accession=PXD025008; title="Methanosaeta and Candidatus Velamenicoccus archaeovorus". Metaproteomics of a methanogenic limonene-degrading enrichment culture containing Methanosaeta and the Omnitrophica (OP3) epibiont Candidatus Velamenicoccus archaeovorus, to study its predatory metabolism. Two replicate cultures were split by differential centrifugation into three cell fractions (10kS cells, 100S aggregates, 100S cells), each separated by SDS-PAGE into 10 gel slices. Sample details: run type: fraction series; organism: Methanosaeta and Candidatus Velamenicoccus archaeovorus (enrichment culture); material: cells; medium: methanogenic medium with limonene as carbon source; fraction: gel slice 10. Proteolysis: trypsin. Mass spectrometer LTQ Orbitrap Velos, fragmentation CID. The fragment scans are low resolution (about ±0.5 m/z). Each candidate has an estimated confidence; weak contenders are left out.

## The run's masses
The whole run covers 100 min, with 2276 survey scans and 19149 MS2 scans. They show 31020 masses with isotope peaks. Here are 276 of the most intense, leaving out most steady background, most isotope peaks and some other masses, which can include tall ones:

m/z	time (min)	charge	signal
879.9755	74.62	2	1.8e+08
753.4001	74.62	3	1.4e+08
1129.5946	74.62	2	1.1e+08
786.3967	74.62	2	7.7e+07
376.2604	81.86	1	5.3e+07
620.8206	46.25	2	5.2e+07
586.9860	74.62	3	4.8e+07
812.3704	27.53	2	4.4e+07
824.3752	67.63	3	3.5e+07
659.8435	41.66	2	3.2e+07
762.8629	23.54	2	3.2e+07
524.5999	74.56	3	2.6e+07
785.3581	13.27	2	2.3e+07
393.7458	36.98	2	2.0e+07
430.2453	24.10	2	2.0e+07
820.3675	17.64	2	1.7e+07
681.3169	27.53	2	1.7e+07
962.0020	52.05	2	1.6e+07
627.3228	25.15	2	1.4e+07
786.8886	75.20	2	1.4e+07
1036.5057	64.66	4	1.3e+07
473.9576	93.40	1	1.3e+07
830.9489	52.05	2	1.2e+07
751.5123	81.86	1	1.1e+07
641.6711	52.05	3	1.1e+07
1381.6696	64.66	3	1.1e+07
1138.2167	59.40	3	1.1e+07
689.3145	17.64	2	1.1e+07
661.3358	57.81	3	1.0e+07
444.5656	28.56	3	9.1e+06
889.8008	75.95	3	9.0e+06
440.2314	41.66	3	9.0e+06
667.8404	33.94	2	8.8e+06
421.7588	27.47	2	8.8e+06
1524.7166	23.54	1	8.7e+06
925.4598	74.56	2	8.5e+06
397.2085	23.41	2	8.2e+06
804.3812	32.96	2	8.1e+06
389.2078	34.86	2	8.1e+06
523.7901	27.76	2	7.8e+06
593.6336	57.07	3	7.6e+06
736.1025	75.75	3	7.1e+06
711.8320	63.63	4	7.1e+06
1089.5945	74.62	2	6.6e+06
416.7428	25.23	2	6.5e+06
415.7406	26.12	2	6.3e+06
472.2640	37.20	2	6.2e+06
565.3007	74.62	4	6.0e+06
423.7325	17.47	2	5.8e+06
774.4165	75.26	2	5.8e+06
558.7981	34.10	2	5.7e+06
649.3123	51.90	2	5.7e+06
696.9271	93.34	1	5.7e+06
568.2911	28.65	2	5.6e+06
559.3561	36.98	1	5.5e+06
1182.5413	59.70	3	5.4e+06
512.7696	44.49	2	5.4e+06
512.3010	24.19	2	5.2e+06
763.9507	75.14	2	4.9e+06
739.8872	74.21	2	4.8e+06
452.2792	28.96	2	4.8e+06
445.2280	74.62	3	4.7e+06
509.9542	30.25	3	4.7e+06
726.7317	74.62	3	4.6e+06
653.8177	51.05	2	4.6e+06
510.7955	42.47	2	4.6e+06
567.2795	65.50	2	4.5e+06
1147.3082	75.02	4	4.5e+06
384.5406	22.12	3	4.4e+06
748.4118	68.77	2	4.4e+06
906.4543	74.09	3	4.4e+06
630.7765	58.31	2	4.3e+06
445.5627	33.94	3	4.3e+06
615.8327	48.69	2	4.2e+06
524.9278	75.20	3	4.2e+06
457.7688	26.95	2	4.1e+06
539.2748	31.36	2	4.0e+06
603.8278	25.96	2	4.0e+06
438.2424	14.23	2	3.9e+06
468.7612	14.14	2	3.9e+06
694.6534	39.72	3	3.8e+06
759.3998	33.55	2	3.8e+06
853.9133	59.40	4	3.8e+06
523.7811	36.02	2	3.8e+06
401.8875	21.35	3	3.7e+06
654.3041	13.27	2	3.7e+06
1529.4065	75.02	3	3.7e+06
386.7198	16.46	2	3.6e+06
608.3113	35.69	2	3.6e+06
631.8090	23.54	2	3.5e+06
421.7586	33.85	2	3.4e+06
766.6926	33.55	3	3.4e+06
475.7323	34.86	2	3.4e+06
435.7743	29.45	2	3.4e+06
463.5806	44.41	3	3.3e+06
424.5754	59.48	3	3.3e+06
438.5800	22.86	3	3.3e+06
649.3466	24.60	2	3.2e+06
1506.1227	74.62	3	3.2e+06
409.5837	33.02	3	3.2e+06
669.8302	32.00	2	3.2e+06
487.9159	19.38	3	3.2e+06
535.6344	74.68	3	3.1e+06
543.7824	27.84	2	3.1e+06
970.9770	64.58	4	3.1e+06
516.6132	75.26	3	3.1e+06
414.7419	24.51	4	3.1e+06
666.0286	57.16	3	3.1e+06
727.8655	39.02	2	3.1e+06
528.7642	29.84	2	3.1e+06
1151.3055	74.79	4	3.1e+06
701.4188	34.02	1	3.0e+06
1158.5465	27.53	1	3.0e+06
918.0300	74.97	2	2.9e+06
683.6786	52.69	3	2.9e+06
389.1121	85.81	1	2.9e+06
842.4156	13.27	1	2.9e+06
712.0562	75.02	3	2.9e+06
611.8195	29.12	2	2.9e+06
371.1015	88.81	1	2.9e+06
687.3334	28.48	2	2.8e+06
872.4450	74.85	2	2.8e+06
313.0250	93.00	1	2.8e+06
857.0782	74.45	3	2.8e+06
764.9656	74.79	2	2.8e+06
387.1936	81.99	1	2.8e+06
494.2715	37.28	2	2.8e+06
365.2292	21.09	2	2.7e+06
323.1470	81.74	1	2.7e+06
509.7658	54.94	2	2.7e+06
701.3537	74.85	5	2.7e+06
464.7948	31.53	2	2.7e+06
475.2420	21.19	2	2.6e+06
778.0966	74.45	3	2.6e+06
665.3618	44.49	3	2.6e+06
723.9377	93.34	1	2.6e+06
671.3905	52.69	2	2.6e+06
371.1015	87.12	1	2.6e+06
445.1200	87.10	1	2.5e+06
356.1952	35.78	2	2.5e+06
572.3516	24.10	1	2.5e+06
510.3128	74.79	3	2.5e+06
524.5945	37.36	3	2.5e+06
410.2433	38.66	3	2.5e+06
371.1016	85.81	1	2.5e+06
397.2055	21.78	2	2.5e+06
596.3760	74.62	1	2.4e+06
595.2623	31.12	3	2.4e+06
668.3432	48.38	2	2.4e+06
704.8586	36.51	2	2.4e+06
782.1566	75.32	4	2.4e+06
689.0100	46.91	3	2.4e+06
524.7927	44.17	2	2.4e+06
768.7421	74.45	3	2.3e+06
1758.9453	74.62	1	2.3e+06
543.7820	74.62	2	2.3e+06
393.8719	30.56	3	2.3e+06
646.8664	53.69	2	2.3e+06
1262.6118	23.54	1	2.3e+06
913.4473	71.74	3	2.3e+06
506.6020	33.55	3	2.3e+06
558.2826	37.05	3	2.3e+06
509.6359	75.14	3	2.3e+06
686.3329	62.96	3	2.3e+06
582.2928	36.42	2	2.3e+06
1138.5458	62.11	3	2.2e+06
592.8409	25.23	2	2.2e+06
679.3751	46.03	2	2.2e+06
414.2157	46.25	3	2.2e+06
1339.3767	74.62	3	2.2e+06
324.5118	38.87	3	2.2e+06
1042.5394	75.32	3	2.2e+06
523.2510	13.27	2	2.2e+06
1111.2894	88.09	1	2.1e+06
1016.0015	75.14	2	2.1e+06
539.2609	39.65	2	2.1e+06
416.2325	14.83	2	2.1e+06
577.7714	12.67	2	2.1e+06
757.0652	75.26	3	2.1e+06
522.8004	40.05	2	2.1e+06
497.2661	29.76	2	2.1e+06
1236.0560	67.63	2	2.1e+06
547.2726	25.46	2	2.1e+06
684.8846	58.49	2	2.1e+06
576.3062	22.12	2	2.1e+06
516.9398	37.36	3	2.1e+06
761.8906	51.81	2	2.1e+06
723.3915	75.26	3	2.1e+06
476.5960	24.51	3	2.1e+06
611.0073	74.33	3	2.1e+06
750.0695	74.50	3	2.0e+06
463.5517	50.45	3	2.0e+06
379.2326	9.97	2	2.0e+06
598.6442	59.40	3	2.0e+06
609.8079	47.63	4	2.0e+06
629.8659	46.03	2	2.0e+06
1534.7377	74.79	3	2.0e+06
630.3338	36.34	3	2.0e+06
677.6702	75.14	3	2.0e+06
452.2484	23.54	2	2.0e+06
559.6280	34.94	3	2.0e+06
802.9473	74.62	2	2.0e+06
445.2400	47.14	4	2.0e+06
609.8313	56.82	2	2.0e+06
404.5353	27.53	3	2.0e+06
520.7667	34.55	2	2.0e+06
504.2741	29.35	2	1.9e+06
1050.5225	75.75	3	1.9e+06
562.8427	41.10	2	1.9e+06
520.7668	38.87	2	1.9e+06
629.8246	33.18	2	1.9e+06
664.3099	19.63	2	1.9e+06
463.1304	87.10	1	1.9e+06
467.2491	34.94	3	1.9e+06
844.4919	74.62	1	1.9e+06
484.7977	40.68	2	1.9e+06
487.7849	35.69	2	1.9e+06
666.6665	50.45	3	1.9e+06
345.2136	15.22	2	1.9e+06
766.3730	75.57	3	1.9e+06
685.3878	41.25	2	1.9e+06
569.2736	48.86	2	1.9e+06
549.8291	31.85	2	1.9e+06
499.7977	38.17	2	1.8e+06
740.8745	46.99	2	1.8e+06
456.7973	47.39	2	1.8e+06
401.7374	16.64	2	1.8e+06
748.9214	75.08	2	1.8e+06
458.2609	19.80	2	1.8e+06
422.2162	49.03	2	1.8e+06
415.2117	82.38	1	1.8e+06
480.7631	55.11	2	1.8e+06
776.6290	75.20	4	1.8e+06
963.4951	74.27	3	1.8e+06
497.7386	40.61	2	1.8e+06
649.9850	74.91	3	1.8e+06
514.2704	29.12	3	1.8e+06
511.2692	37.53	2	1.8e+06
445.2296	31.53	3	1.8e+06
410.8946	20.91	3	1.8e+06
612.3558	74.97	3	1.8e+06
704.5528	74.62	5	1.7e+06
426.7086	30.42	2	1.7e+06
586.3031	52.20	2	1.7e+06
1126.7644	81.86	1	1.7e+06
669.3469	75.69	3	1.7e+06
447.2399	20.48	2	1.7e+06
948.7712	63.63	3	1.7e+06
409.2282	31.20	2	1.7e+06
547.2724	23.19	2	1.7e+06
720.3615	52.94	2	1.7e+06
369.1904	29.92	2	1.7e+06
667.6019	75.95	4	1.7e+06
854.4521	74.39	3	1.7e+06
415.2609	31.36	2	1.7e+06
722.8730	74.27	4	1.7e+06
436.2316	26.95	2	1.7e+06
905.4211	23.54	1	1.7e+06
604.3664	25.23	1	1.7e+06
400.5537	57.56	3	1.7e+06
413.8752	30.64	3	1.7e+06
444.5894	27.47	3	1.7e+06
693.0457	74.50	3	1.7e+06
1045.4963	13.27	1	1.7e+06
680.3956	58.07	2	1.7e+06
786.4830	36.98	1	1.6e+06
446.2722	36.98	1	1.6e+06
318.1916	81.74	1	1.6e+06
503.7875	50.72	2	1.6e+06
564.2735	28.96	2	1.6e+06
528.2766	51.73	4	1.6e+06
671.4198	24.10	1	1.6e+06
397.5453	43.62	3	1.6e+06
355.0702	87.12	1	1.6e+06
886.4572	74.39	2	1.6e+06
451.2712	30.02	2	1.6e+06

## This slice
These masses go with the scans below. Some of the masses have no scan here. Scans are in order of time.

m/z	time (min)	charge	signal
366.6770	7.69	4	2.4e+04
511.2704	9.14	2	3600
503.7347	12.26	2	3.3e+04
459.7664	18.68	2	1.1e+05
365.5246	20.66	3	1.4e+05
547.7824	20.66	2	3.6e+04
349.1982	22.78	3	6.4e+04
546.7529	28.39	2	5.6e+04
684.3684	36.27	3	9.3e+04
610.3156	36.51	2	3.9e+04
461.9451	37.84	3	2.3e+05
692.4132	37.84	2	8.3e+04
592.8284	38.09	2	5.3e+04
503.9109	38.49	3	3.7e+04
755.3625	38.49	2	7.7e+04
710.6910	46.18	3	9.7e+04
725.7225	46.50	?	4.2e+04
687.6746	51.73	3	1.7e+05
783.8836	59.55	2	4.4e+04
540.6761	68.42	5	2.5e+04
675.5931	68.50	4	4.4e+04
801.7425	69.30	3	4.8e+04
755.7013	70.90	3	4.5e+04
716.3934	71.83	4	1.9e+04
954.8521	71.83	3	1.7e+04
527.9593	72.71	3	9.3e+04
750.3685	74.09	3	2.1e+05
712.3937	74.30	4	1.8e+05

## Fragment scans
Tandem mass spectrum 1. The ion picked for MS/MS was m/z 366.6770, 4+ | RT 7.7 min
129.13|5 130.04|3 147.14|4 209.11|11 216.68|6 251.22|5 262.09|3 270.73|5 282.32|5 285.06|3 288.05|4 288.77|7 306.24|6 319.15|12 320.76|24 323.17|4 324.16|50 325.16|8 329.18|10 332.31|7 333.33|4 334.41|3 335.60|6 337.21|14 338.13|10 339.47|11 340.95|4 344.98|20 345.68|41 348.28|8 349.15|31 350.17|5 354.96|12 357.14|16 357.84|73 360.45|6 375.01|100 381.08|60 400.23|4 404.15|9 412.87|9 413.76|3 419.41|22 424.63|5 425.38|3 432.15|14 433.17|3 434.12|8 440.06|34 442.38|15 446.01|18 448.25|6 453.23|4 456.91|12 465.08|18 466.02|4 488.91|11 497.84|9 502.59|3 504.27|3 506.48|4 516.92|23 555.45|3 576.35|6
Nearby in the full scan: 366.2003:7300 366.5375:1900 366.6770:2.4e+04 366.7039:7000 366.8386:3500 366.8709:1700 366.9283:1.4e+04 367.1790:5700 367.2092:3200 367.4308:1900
Ion assignments: 147.14 is y1; 209.11 is b2; 262.09 is y2; 319.15 is y3; 320.76 is y6 2+; 324.16 is b3; 344.98 is b9 3+; 348.28 is b6 2+; 381.08 is y10 3+; 412.87 is b7 2+; 419.41 is y11 3+; 432.15 is y4; 433.17 is y4 isotope; 440.06 is b12 3+; 442.38 is y8 2+; 453.23 is b4; 465.08 is y12 3+; 516.92 is b9 2+
Leading candidate: AHDEKNEAHIGDK (confidence 99%)

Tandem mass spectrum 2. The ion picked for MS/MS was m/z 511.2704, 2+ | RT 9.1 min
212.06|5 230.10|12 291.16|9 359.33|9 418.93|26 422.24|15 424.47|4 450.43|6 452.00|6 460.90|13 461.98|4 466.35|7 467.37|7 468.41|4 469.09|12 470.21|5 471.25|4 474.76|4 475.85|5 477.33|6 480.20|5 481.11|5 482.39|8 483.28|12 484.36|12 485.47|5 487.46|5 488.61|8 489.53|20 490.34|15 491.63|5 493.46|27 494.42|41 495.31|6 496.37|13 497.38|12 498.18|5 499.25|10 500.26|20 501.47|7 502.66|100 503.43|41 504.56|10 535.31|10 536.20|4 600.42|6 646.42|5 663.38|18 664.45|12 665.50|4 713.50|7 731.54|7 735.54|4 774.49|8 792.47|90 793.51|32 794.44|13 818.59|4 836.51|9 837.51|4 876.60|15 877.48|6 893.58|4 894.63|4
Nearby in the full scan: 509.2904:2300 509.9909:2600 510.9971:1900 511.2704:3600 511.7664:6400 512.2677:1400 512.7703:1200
Ion assignments: 230.10 is b2; 291.16 is y3; 359.33 is b3; 422.24 is y4; 460.90 is y8 2+; 502.66 is precursor-H2O 2+; 535.31 is y5; 536.20 is y5 isotope; 600.42 is b5; 646.42 is y6-NH3; 663.38 is y6; 731.54 is b6; 774.49 is y7-H2O; 792.47 is y7; 793.51 is y7 isotope
Leading candidate: TKEQIMSGK (confidence 99%)

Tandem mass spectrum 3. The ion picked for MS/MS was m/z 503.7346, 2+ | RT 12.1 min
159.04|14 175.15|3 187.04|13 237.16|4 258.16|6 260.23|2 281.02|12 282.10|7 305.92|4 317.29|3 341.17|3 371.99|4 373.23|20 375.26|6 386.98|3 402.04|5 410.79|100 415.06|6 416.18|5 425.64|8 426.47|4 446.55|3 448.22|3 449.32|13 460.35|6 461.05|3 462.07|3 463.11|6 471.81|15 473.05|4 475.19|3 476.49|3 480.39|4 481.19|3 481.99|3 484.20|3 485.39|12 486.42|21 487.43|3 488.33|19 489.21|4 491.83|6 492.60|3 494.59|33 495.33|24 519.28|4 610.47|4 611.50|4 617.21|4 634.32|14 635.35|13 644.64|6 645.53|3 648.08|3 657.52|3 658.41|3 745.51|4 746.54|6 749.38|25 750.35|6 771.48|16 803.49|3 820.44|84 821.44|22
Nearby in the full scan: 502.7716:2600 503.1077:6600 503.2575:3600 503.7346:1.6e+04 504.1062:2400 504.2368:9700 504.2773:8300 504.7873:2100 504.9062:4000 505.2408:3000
Ion assignments: 159.04 is a2; 175.15 is y1; 187.04 is b2; 373.23 is y3; 410.79 is y7 2+; 488.33 is y4; 489.21 is y4 isotope; 494.59 is precursor-H2O 2+; 519.28 is b5; 634.32 is b6; 635.35 is y5; 749.38 is y6; 750.35 is y6 isotope; 820.44 is y7; 821.44 is y7 isotope
Leading candidate: SVANM(ox)DPTR (confidence 99%)

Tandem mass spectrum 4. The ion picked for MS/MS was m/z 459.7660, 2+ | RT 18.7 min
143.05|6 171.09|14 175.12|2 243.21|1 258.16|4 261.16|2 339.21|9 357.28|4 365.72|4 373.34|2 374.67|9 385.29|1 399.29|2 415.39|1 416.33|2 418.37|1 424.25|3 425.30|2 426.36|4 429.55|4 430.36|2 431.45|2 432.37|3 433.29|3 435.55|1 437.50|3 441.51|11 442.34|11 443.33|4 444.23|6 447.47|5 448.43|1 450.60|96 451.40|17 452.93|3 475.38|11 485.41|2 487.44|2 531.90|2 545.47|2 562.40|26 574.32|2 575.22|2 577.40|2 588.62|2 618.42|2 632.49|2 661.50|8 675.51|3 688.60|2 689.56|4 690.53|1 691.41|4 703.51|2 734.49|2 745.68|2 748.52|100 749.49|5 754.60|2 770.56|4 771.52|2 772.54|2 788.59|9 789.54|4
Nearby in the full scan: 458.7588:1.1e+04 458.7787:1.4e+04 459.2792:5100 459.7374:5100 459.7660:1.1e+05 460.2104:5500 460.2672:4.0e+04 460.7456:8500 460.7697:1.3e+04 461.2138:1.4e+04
Ion assignments: 171.09 is b2; 258.16 is b3; 339.21 is b4-H2O; 357.28 is b4; 374.67 is y8 2+; 426.36 is b5-H2O; 444.23 is b5; 450.60 is precursor-H2O 2+; 475.38 is y5; 562.40 is y6; 661.50 is y7; 748.52 is y8; 749.49 is y8 isotope
Leading candidate: AVSVSGGTIK (confidence 99%)

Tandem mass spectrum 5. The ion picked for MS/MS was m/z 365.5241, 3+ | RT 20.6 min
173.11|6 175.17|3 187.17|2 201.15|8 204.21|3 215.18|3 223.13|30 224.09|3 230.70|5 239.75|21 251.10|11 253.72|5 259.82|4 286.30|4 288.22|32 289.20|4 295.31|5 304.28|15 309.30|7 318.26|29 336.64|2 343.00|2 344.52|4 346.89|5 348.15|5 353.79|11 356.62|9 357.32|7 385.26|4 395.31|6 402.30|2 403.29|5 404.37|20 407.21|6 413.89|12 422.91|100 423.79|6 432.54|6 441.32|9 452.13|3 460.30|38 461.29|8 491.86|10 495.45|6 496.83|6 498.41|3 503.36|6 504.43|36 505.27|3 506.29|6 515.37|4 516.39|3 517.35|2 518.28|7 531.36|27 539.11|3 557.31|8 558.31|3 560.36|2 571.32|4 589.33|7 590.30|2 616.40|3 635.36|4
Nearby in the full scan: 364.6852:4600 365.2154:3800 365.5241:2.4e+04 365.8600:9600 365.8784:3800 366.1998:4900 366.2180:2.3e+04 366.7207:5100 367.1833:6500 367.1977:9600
Ion assignments: 175.17 is y1; 223.13 is a2; 251.10 is b2; 288.22 is y2; 318.26 is b5 2+; 385.26 is y3-H2O; 403.29 is y3; 404.37 is b7 2+; 407.21 is b3; 413.89 is y7-H2O 2+; 422.91 is y7 2+; 460.30 is y4; 461.29 is y4 isotope; 504.43 is y8 2+; 506.29 is b4; 589.33 is y5; 590.30 is y5 isotope; 635.36 is b5
Leading candidate: SYRVEGDLR (confidence 99%)

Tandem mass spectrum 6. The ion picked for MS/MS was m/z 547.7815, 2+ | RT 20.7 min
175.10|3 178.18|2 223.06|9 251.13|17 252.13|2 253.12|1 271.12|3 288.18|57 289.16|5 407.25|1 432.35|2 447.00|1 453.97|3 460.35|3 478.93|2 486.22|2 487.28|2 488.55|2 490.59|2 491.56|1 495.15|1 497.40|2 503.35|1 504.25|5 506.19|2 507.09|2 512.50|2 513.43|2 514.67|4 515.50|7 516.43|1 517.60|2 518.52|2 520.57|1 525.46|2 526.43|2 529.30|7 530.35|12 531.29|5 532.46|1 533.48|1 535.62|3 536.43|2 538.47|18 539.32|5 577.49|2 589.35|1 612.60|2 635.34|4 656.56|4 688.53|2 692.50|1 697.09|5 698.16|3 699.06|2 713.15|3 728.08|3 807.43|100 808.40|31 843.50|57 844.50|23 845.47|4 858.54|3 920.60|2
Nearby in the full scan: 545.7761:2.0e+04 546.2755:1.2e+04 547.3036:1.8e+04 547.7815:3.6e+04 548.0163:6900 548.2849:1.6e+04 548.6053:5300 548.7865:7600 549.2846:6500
The same neutral mass as scan 5, in a different charge state and at about the same time. Shared peaks include that scan's b2, b5, y1, y2, y4 and y8 2+.
Ion assignments: 175.10 is y1; 223.06 is a2; 251.13 is b2; 271.12 is y2-NH3; 288.18 is y2; 460.35 is y4; 504.25 is y8 2+; 538.47 is precursor-H2O 2+; 635.34 is b5; 688.53 is y6; 807.43 is b7; 808.40 is b7 isotope; 844.50 is y7; 845.47 is y7 isotope
Leading candidate: SYRVEGDLR (confidence 99%)

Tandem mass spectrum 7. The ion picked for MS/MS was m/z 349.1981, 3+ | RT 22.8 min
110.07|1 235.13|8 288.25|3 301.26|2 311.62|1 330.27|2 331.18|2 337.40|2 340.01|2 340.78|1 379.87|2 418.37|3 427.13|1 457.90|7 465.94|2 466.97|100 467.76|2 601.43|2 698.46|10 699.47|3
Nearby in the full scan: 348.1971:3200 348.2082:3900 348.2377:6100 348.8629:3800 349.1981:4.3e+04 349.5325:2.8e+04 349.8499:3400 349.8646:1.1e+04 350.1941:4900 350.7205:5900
Ion assignments: 288.25 is y2; 301.26 is y5 2+; 418.37 is y7 2+; 457.90 is y8-H2O 2+; 466.97 is y8 2+; 601.43 is y5; 698.46 is y6; 699.47 is y6 isotope
Leading candidate: IPHPPSEIR (confidence 99%)

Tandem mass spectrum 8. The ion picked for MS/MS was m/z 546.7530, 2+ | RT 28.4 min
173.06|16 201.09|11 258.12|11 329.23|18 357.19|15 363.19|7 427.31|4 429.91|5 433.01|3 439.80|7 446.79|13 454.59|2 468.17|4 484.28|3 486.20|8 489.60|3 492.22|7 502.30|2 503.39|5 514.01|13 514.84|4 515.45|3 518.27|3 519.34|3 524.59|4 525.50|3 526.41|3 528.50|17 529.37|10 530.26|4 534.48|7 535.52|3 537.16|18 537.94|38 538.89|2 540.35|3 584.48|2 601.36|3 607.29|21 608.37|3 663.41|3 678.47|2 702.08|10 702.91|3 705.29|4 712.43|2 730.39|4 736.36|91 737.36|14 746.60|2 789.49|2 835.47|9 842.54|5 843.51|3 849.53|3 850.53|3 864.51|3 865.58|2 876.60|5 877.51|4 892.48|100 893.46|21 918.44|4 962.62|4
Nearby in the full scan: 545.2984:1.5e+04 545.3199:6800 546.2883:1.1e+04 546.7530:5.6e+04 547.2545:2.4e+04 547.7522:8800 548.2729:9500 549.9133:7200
Ion assignments: 173.06 is a2; 201.09 is b2; 258.12 is b3; 329.23 is a4; 357.19 is b4; 363.19 is y3; 446.79 is y8 2+; 468.17 is b5-H2O; 486.20 is b5; 492.22 is y4; 537.94 is precursor-H2O 2+; 601.36 is b6; 607.29 is y5; 608.37 is y5 isotope; 730.39 is b7; 736.36 is y6; 737.36 is y6 isotope; 835.47 is y7; 892.48 is y8; 893.46 is y8 isotope; 918.44 is b9
Leading candidate: SLGVEDEGMR (confidence 99%)

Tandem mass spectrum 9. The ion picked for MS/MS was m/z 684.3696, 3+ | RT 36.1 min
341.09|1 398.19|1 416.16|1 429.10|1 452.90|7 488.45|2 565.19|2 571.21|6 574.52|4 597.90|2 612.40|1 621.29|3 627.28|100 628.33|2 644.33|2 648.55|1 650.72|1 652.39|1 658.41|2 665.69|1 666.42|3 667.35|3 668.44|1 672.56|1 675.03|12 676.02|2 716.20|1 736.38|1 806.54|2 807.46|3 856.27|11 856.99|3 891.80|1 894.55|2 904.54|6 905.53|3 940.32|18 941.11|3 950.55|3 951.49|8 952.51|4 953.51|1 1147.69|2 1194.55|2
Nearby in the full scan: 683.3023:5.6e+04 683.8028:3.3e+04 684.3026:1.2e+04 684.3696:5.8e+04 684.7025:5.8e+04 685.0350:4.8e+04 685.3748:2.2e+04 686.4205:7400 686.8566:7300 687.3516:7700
Ion assignments: 571.21 is y16 3+; 574.52 is b12 2+; 627.28 is y18 3+; 667.35 is a7; 856.27 is y16 2+; 904.54 is y8; 905.53 is y8 isotope; 940.32 is y18 2+
Leading candidate: TAPAPQEKPVGAPAN(deam)TVVFR (confidence 90%)

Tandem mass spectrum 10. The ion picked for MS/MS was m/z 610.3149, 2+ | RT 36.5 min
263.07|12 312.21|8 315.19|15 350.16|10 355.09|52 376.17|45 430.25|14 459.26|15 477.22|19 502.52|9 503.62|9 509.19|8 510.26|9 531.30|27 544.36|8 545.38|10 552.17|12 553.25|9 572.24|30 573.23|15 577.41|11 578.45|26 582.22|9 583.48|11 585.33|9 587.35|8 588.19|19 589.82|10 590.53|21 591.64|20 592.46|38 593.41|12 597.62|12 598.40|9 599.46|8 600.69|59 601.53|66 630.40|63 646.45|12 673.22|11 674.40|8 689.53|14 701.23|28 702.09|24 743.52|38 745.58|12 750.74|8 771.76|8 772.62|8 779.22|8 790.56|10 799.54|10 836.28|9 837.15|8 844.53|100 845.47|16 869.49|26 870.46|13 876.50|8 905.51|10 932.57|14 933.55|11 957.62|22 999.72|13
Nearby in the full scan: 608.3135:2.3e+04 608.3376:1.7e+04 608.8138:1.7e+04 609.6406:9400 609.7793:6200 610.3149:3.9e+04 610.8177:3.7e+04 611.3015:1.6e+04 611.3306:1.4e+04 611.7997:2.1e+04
Ion assignments: 263.07 is b2; 315.19 is y3; 376.17 is b3; 430.25 is y4; 459.26 is b4-H2O; 477.22 is b4; 531.30 is y5; 572.24 is b5-H2O; 573.23 is b5-H2O isotope; 601.53 is precursor-H2O 2+; 630.40 is y6; 689.53 is b6; 743.52 is y7; 790.56 is b7; 844.53 is y8; 845.47 is y8 isotope; 905.51 is b8; 957.62 is y9
Leading candidate: M(ox)DITIVTDPAK (confidence 98%)

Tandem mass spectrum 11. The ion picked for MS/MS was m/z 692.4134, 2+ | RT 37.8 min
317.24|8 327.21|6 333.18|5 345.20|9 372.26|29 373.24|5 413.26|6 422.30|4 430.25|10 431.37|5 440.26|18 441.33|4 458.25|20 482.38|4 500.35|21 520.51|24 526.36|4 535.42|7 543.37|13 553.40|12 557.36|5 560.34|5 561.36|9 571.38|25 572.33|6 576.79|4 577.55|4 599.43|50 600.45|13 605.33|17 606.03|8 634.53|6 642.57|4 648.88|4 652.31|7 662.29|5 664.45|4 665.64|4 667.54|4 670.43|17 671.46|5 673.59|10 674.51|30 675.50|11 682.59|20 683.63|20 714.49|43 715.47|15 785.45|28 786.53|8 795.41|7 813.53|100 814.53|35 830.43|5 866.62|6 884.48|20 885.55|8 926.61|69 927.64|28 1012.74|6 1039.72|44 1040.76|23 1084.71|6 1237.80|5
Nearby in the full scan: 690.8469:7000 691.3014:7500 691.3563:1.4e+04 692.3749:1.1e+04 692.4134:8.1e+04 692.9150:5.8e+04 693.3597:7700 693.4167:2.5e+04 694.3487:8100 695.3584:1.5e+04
Ion assignments: 317.24 is a4; 327.21 is b4-H2O; 345.20 is b4; 372.26 is y3; 373.24 is y3 isotope; 430.25 is a5; 440.26 is b5-H2O; 441.33 is b5-H2O isotope; 458.25 is b5; 482.38 is y4-H2O; 500.35 is y4; 520.51 is y9 2+; 543.37 is a6; 553.40 is b6-H2O; 571.38 is b6; 572.33 is b6 isotope; 599.43 is y5; 600.45 is y5 isotope; 605.33 is y11 2+; 648.88 is y12 2+; 670.43 is b7; 671.46 is b7 isotope; 683.63 is precursor-H2O 2+; 714.49 is y6; 715.47 is y6 isotope; 785.45 is b8; 786.53 is b8 isotope; 795.41 is y7-H2O; 813.53 is y7; 814.53 is y7 isotope; 866.62 is b9-H2O; 884.48 is b9; 885.55 is b9 isotope; 926.61 is y8; 927.64 is y8 isotope; 1012.74 is b10; 1039.72 is y9; 1040.76 is y9 isotope; 1237.80 is b12
Leading candidate: SSGILIVDVKPQK (confidence 99%)

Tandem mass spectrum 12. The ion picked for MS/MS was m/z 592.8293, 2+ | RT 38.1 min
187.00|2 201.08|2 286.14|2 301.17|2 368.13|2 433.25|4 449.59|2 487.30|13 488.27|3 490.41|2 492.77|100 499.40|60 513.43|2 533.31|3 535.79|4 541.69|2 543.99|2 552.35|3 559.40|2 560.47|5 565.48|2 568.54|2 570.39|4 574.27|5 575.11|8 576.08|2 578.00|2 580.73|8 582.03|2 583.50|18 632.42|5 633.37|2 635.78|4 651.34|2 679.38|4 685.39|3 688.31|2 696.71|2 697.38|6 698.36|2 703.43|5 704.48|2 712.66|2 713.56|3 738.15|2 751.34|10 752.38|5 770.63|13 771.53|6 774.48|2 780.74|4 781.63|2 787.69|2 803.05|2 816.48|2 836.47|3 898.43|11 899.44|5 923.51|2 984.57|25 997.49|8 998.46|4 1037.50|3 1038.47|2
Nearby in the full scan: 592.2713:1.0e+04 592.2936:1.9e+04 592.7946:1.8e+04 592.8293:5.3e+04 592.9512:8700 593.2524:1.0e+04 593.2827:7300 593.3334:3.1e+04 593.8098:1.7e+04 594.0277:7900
Ion assignments: 201.08 is b2; 492.77 is y9 2+; 583.50 is precursor-H2O 2+; 685.39 is y6-H2O; 703.43 is y6; 704.48 is y6 isotope; 923.51 is b9; 984.57 is y9
Leading candidate: TVPIAQELADK (confidence 65%)

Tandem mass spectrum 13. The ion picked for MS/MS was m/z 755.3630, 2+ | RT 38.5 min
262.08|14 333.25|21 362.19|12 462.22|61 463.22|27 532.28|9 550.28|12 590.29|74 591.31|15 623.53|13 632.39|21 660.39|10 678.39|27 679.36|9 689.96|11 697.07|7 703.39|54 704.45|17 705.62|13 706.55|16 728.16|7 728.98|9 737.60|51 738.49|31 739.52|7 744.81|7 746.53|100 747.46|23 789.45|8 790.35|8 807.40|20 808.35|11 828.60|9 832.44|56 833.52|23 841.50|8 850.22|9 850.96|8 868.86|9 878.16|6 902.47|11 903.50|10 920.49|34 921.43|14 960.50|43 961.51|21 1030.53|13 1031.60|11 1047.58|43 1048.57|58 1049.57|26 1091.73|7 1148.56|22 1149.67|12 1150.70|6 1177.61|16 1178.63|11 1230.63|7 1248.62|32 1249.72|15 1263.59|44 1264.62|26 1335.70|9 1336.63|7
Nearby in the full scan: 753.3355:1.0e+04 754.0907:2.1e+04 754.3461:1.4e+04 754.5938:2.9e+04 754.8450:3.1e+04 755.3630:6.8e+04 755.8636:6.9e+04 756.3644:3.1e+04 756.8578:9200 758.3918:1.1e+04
Ion assignments: 262.08 is y2; 333.25 is y3; 362.19 is b3; 462.22 is y4; 463.22 is b4; 532.28 is b5-H2O; 550.28 is b5; 590.29 is y5; 591.31 is y5 isotope; 632.39 is y11 2+; 660.39 is b6-H2O; 678.39 is b6; 679.36 is b6 isotope; 697.07 is y12-H2O 2+; 703.39 is y6; 704.45 is y6 isotope; 746.53 is precursor-H2O 2+; 789.45 is b7-H2O; 807.40 is b7; 808.35 is b7 isotope; 832.44 is y7; 833.52 is y7 isotope; 902.47 is b8-H2O; 920.49 is b8; 921.43 is b8 isotope; 960.50 is y8; 961.51 is y8 isotope; 1030.53 is b9-H2O or y9-NH3; 1047.58 is y9; 1048.57 is b9; 1049.57 is b9 isotope; 1148.56 is y10; 1149.67 is y10 isotope; 1177.61 is b10; 1178.63 is b10 isotope; 1230.63 is b11-H2O; 1248.62 is b11; 1249.72 is b11 isotope; 1263.59 is y11; 1264.62 is y11 isotope; 1335.70 is b12; 1336.63 is b12 isotope
Leading candidate: VFDTSQELQEASR (confidence 99%)

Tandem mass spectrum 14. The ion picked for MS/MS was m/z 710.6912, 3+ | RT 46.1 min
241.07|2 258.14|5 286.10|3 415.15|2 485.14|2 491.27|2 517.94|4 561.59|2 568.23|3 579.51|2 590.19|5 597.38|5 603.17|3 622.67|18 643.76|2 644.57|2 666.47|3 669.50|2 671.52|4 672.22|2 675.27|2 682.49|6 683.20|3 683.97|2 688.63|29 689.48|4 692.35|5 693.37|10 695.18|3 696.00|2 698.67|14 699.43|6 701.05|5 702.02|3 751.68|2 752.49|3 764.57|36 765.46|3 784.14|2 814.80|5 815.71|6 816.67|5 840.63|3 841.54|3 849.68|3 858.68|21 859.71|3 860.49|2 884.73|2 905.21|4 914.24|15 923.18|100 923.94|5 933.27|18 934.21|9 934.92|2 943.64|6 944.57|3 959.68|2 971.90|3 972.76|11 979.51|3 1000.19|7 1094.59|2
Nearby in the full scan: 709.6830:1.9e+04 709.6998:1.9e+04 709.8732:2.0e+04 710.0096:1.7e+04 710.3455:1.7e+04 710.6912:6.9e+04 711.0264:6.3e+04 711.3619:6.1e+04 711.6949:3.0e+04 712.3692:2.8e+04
Ion assignments: nothing assigned
Leading candidate: unassigned

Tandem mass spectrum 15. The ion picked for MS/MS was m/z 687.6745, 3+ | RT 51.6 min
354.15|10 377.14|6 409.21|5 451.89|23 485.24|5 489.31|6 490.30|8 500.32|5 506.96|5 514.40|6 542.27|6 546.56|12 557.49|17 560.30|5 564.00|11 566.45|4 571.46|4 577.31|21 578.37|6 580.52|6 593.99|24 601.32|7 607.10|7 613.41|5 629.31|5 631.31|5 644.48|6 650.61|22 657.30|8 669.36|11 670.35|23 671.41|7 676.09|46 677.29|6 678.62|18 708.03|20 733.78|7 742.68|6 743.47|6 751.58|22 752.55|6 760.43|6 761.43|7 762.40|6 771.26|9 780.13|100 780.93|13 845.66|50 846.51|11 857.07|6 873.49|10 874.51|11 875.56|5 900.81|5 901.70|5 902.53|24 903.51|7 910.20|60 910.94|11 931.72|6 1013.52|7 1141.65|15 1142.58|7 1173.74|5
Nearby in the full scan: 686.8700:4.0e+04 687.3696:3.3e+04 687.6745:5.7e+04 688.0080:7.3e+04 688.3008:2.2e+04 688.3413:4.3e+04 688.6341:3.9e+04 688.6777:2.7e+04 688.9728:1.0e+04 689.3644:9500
Ion assignments: 354.15 is b3-H2O; 377.14 is y3; 451.89 is y8 2+; 485.24 is b4-H2O; 490.30 is y4; 542.27 is b5-H2O; 564.00 is y15 3+; 577.31 is y5; 578.37 is y5 isotope; 593.99 is y10 2+; 650.61 is y11 2+; 676.09 is y6; 708.03 is y12 2+; 751.58 is y13 2+; 780.13 is y14 2+; 845.66 is y15 2+; 902.53 is y8; 903.51 is y8 isotope; 910.20 is y16 2+
Leading candidate: EIEMGSDLRQPEVSIAMR (confidence 99%)

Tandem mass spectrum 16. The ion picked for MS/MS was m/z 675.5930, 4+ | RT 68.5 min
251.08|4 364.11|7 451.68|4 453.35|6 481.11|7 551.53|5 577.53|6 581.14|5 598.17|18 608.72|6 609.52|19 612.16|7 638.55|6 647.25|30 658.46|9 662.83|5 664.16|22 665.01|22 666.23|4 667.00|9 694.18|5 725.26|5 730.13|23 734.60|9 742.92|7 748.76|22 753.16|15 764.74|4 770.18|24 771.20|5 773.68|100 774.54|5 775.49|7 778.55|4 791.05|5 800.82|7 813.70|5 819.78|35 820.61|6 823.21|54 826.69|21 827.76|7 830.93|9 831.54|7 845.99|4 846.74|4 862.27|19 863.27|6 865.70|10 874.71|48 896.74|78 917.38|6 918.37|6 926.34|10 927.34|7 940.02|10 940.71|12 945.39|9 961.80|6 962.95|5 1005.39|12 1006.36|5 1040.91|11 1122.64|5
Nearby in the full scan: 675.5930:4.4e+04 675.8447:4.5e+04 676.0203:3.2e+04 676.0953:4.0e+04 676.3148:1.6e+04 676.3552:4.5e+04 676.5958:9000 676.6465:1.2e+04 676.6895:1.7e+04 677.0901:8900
Ion assignments: 638.55 is y6; 734.60 is y14 2+; 748.76 is y22 3+; 770.18 is y15 2+; 773.68 is b24 3+; 775.49 is y7; 819.78 is y25 3+; 826.69 is y16 2+; 862.27 is y17 2+ or y26 3+; 926.34 is y18 2+; 961.80 is y19 2+; 1005.39 is y20 2+; 1040.91 is y21 2+
Leading candidate: DKGGVYASAQALADHAVQAAHGLSSFK (confidence 99%)

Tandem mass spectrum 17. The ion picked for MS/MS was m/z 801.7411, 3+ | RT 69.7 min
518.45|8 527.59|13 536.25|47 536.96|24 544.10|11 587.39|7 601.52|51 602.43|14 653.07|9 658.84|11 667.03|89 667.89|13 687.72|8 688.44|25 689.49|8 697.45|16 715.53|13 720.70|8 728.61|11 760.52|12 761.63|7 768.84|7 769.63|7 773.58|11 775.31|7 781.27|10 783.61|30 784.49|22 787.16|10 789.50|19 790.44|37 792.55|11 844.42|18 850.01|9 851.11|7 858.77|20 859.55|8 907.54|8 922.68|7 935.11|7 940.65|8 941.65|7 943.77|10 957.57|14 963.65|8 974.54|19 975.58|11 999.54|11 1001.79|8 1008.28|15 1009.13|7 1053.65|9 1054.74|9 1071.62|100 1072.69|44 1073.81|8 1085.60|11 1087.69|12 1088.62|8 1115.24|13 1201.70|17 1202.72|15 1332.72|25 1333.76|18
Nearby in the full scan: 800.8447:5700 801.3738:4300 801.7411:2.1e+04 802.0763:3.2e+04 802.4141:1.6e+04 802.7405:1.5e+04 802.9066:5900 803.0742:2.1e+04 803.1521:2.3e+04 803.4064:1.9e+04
Ion assignments: 518.45 is y4; 536.25 is y10 2+; 601.52 is b10 2+; 658.84 is y12 2+; 667.03 is b11 2+; 688.44 is y6; 689.49 is y6 isotope; 715.53 is y13 2+ or b12 2+; 728.61 is b6; 789.50 is y7; 858.77 is b15 2+; 943.77 is b17 2+; 957.57 is y9-NH3 or b8-NH3; 974.54 is y9 or b8; 1008.28 is b18 2+; 1053.65 is y10-H2O; 1071.62 is y10; 1072.69 is y10 isotope; 1087.69 is b9; 1088.62 is b9 isotope; 1115.24 is b20 2+ or y20-H2O 2+; 1201.70 is b10; 1332.72 is b11; 1333.76 is b11 isotope
Leading candidate: RPDIVFMDINMPGQTGLETLR (confidence 99%)

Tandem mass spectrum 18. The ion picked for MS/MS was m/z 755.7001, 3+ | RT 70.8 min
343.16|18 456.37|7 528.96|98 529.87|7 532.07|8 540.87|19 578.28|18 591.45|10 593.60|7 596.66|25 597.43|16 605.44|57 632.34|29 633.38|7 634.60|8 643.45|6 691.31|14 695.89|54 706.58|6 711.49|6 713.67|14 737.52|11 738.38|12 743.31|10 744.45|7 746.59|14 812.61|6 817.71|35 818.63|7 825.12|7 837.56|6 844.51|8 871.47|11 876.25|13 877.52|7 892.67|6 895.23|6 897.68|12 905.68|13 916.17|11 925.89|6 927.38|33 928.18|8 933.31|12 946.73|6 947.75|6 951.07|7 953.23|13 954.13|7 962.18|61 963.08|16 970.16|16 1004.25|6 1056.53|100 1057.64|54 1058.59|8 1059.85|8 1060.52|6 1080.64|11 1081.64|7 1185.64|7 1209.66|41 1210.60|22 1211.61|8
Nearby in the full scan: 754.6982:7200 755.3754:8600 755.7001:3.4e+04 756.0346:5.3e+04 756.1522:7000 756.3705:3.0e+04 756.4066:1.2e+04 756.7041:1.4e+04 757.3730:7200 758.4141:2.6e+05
Ion assignments: 343.16 is y3; 456.37 is y4; 528.96 is y9 2+; 540.87 is b9 2+; 593.60 is y10 2+; 605.44 is b10 2+; 632.34 is b5; 633.38 is b5 isotope; 812.61 is b14 2+; 817.71 is y14 2+; 844.51 is y7; 876.25 is b7; 905.68 is b15 2+; 933.31 is b8; 962.18 is b16 2+; 1056.53 is y9; 1057.64 is y9 isotope; 1080.64 is b9; 1081.64 is b9 isotope; 1185.64 is y10; 1209.66 is b10; 1210.60 is b10 isotope
Leading candidate: KEM(ox)NLPFGFEPDSDWLPVK (confidence 99%)

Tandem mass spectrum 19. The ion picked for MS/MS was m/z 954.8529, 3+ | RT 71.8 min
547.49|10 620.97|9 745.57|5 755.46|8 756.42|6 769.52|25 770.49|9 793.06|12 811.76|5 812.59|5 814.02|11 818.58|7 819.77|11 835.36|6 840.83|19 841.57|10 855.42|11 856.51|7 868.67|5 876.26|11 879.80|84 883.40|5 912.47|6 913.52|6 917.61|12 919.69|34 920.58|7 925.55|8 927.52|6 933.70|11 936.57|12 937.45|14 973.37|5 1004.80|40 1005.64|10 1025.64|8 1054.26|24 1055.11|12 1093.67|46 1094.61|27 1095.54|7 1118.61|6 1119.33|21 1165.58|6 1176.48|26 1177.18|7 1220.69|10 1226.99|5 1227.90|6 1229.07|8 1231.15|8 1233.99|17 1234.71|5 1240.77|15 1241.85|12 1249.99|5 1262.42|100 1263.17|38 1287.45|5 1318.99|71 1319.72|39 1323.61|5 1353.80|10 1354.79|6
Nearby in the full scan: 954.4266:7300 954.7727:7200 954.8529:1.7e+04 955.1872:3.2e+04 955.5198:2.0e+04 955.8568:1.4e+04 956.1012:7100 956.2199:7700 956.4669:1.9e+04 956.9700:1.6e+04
Ion assignments: 547.49 is y11 2+; 620.97 is y12 2+ or b13 2+; 755.46 is b16 2+; 769.52 is y7; 770.49 is y7 isotope; 840.83 is y17 2+; 855.42 is b8; 856.51 is b8 isotope; 868.67 is y8; 876.26 is y18 2+; 879.80 is y27 3+; 917.61 is y28 3+; 919.69 is y19 2+; 925.55 is y9; 936.57 is b9-H2O; 1004.80 is y21 2+; 1025.64 is b10; 1054.26 is y22 2+; 1093.67 is y11; 1118.61 is y23 2+; 1176.48 is y24 2+; 1233.99 is y25 2+; 1240.77 is y12; 1241.85 is y12 isotope; 1262.42 is y26 2+; 1318.99 is y27 2+; 1353.80 is y13; 1354.79 is y13 isotope
Leading candidate: LLIGDDEVVASAGGLVIM(ox)PAGVPHAVFAK (confidence 99%)

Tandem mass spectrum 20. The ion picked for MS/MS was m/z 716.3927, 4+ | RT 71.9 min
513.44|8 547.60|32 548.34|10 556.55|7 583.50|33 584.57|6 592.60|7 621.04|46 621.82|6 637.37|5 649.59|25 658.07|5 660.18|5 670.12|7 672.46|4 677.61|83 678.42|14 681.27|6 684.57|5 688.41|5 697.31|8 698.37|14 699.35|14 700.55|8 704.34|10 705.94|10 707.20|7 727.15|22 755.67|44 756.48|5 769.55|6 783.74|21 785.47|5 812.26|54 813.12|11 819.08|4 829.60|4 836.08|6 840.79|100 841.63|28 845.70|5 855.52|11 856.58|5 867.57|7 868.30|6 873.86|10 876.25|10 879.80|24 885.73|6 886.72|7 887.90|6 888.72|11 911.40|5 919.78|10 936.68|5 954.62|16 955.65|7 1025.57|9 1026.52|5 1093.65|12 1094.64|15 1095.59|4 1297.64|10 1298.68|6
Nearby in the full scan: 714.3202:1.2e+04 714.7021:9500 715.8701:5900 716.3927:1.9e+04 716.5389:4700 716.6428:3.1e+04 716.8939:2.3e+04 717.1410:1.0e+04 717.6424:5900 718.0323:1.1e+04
Same neutral mass as scan 19, in a different charge state and at about the same time. The peaks in common include scan 19's b16 2+, y7, y11, y11 2+, y17 2+, y18 2+, y19 2+ and y27 3+.
Ion assignments: 547.60 is y11 2+; 621.04 is y12 2+ or b13 2+; 649.59 is b14 2+; 672.46 is y6; 677.61 is y13 2+; 705.94 is b15 2+; 727.15 is y14 2+; 755.67 is b16 2+; 769.55 is y7; 783.74 is y15 2+; 812.26 is y16 2+ or b17 2+; 840.79 is y17 2+; 855.52 is b8; 856.58 is b8 isotope; 876.25 is y18 2+; 879.80 is y27 3+; 885.73 is b18 2+; 919.78 is y19 2+; 954.62 is b9; 955.65 is b9 isotope; 1025.57 is b10; 1026.52 is b10 isotope; 1093.65 is y11; 1094.64 is b11-H2O; 1095.59 is b11-H2O isotope; 1297.64 is b14; 1298.68 is b14 isotope
Leading candidate: LLIGDDEVVASAGGLVIM(ox)PAGVPHAVFAK (confidence 99%)

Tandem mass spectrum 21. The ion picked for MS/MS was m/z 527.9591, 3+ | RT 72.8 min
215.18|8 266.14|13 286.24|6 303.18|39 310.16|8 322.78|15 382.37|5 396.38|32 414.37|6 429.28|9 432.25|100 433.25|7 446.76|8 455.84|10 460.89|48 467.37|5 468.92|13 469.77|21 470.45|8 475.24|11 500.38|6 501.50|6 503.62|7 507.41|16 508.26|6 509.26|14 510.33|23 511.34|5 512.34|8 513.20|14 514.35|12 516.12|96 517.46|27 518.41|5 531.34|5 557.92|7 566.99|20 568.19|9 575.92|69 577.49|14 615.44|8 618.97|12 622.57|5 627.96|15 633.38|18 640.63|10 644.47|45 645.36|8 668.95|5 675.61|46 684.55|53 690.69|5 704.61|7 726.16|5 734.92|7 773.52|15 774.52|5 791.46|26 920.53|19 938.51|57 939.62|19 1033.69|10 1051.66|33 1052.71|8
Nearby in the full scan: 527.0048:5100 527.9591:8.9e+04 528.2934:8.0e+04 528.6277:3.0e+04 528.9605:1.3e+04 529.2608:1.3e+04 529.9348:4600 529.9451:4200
Ion assignments: 266.14 is b3-H2O; 286.24 is y2-NH3; 303.18 is y2; 414.37 is y3-H2O; 432.25 is y3; 433.25 is y3 isotope; 512.34 is b5; 566.99 is b10-H2O 2+; 575.92 is b10 2+; 640.63 is b11 2+; 675.61 is b6; 704.61 is b12 2+
Leading candidate: AVLLDYINTFEKR (confidence 30%)

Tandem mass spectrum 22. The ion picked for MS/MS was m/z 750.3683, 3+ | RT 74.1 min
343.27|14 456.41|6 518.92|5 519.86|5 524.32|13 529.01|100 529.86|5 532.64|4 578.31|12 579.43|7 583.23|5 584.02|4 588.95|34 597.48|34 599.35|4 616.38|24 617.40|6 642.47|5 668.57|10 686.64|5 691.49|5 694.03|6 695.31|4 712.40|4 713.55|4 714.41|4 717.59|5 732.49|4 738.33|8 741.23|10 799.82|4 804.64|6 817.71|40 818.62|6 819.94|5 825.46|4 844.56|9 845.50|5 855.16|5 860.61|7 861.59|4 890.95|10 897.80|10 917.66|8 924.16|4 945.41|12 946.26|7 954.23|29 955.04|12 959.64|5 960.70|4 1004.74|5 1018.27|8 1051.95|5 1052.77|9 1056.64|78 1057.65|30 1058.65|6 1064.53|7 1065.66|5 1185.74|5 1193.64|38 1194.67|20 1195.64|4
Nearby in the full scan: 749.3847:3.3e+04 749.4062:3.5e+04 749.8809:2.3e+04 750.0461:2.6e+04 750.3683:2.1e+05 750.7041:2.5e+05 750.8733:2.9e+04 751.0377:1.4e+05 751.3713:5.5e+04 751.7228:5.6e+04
Compared with scan 18, the neutral mass is about 16.00 Da lighter. The peaks in common include that scan's y3, y4, y7, y9, y9 2+, y10 and y14 2+. Moved by the same mass: scan 18's b5 to 616.38, b7 to 860.61, b8 to 917.66, b9 to 1064.53, b10 to 1193.64.
Ion assignments: 343.27 is y3; 456.41 is y4; 529.01 is y9 2+; 597.48 is b10 2+; 599.35 is b5-NH3; 616.38 is b5; 617.40 is b5 isotope; 642.47 is y5; 713.55 is b6; 817.71 is y14 2+; 844.56 is y7; 845.50 is y7 isotope; 860.61 is b7; 861.59 is b7 isotope; 897.80 is b15 2+; 917.66 is b8; 945.41 is b16-H2O 2+ or b16-NH3 2+; 954.23 is b16 2+; 959.64 is y8; 960.70 is y8 isotope; 1056.64 is y9; 1057.65 is y9 isotope; 1064.53 is b9; 1065.66 is b9 isotope; 1185.74 is y10; 1193.64 is b10; 1194.67 is b10 isotope
Leading candidate: KEMNLPFGFEPDSDWLPVK (confidence 99%)

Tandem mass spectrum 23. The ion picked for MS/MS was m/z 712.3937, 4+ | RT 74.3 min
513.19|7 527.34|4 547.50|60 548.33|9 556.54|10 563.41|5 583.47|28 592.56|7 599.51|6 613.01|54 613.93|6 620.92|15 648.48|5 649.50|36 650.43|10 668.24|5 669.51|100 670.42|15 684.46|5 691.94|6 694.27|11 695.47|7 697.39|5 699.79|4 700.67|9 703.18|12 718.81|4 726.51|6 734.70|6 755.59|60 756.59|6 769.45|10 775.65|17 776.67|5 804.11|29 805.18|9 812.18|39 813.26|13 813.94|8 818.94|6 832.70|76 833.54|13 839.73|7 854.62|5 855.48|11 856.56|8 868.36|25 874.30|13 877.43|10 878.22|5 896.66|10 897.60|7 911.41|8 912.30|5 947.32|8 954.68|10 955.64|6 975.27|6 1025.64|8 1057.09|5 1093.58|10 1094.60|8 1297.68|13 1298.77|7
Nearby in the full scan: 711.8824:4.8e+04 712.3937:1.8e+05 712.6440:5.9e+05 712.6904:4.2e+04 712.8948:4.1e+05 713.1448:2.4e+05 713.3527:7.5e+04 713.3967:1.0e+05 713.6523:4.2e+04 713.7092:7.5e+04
Compared with scan 19, the neutral mass is about 15.99 Da lighter. Shared peaks include scan 19's b8, b10, b16 2+, y7, y11 and y11 2+. Moved by the same mass, divided by the ion's charge: that scan's y17 2+ to 832.70, y19 2+ to 911.41, y27 3+ to 874.30.
Ion assignments: 547.50 is y11 2+; 613.01 is y12 2+; 649.50 is b14 2+; 669.51 is y13 2+; 755.59 is b16 2+; 769.45 is y7; 775.65 is y15 2+; 804.11 is y16 2+; 812.18 is b17 2+; 832.70 is y17 2+; 855.48 is b8; 874.30 is y27 3+; 877.43 is b18 2+; 911.41 is y19 2+; 947.32 is y20 2+; 954.68 is b9; 955.64 is b9 isotope; 1025.64 is b10; 1093.58 is y11; 1297.68 is b14; 1298.77 is b14 isotope
Leading candidate: LLIGDDEVVASAGGLVIMPAGVPHAVFAK (confidence 99%)

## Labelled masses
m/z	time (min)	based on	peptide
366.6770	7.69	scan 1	AHDEKNEAHIGDK
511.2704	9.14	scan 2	TKEQIMSGK
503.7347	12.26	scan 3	SVANM(ox)DPTR
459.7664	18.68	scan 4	AVSVSGGTIK
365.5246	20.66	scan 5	SYRVEGDLR
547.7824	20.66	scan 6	SYRVEGDLR
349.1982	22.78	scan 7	IPHPPSEIR
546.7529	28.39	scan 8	SLGVEDEGMR
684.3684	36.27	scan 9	TAPAPQEKPVGAPAN(deam)TVVFR
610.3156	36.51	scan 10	M(ox)DITIVTDPAK
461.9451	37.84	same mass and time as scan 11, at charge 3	SSGILIVDVKPQK
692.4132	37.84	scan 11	SSGILIVDVKPQK
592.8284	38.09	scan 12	TVPIAQELADK (uncertain)
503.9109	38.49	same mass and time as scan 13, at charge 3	VFDTSQELQEASR
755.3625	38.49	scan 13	VFDTSQELQEASR
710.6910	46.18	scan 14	unknown
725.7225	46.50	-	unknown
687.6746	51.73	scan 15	EIEMGSDLRQPEVSIAMR
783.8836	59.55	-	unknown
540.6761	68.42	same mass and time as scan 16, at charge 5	DKGGVYASAQALADHAVQAAHGLSSFK
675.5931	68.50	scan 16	DKGGVYASAQALADHAVQAAHGLSSFK
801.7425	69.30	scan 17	RPDIVFMDINMPGQTGLETLR
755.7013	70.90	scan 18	KEM(ox)NLPFGFEPDSDWLPVK
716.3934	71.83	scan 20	LLIGDDEVVASAGGLVIM(ox)PAGVPHAVFAK
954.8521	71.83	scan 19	LLIGDDEVVASAGGLVIM(ox)PAGVPHAVFAK
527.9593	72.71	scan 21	AVLLDYINTFEKR (only a guess)
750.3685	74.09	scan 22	KEMNLPFGFEPDSDWLPVK
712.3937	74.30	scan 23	LLIGDDEVVASAGGLVIMPAGVPHAVFAK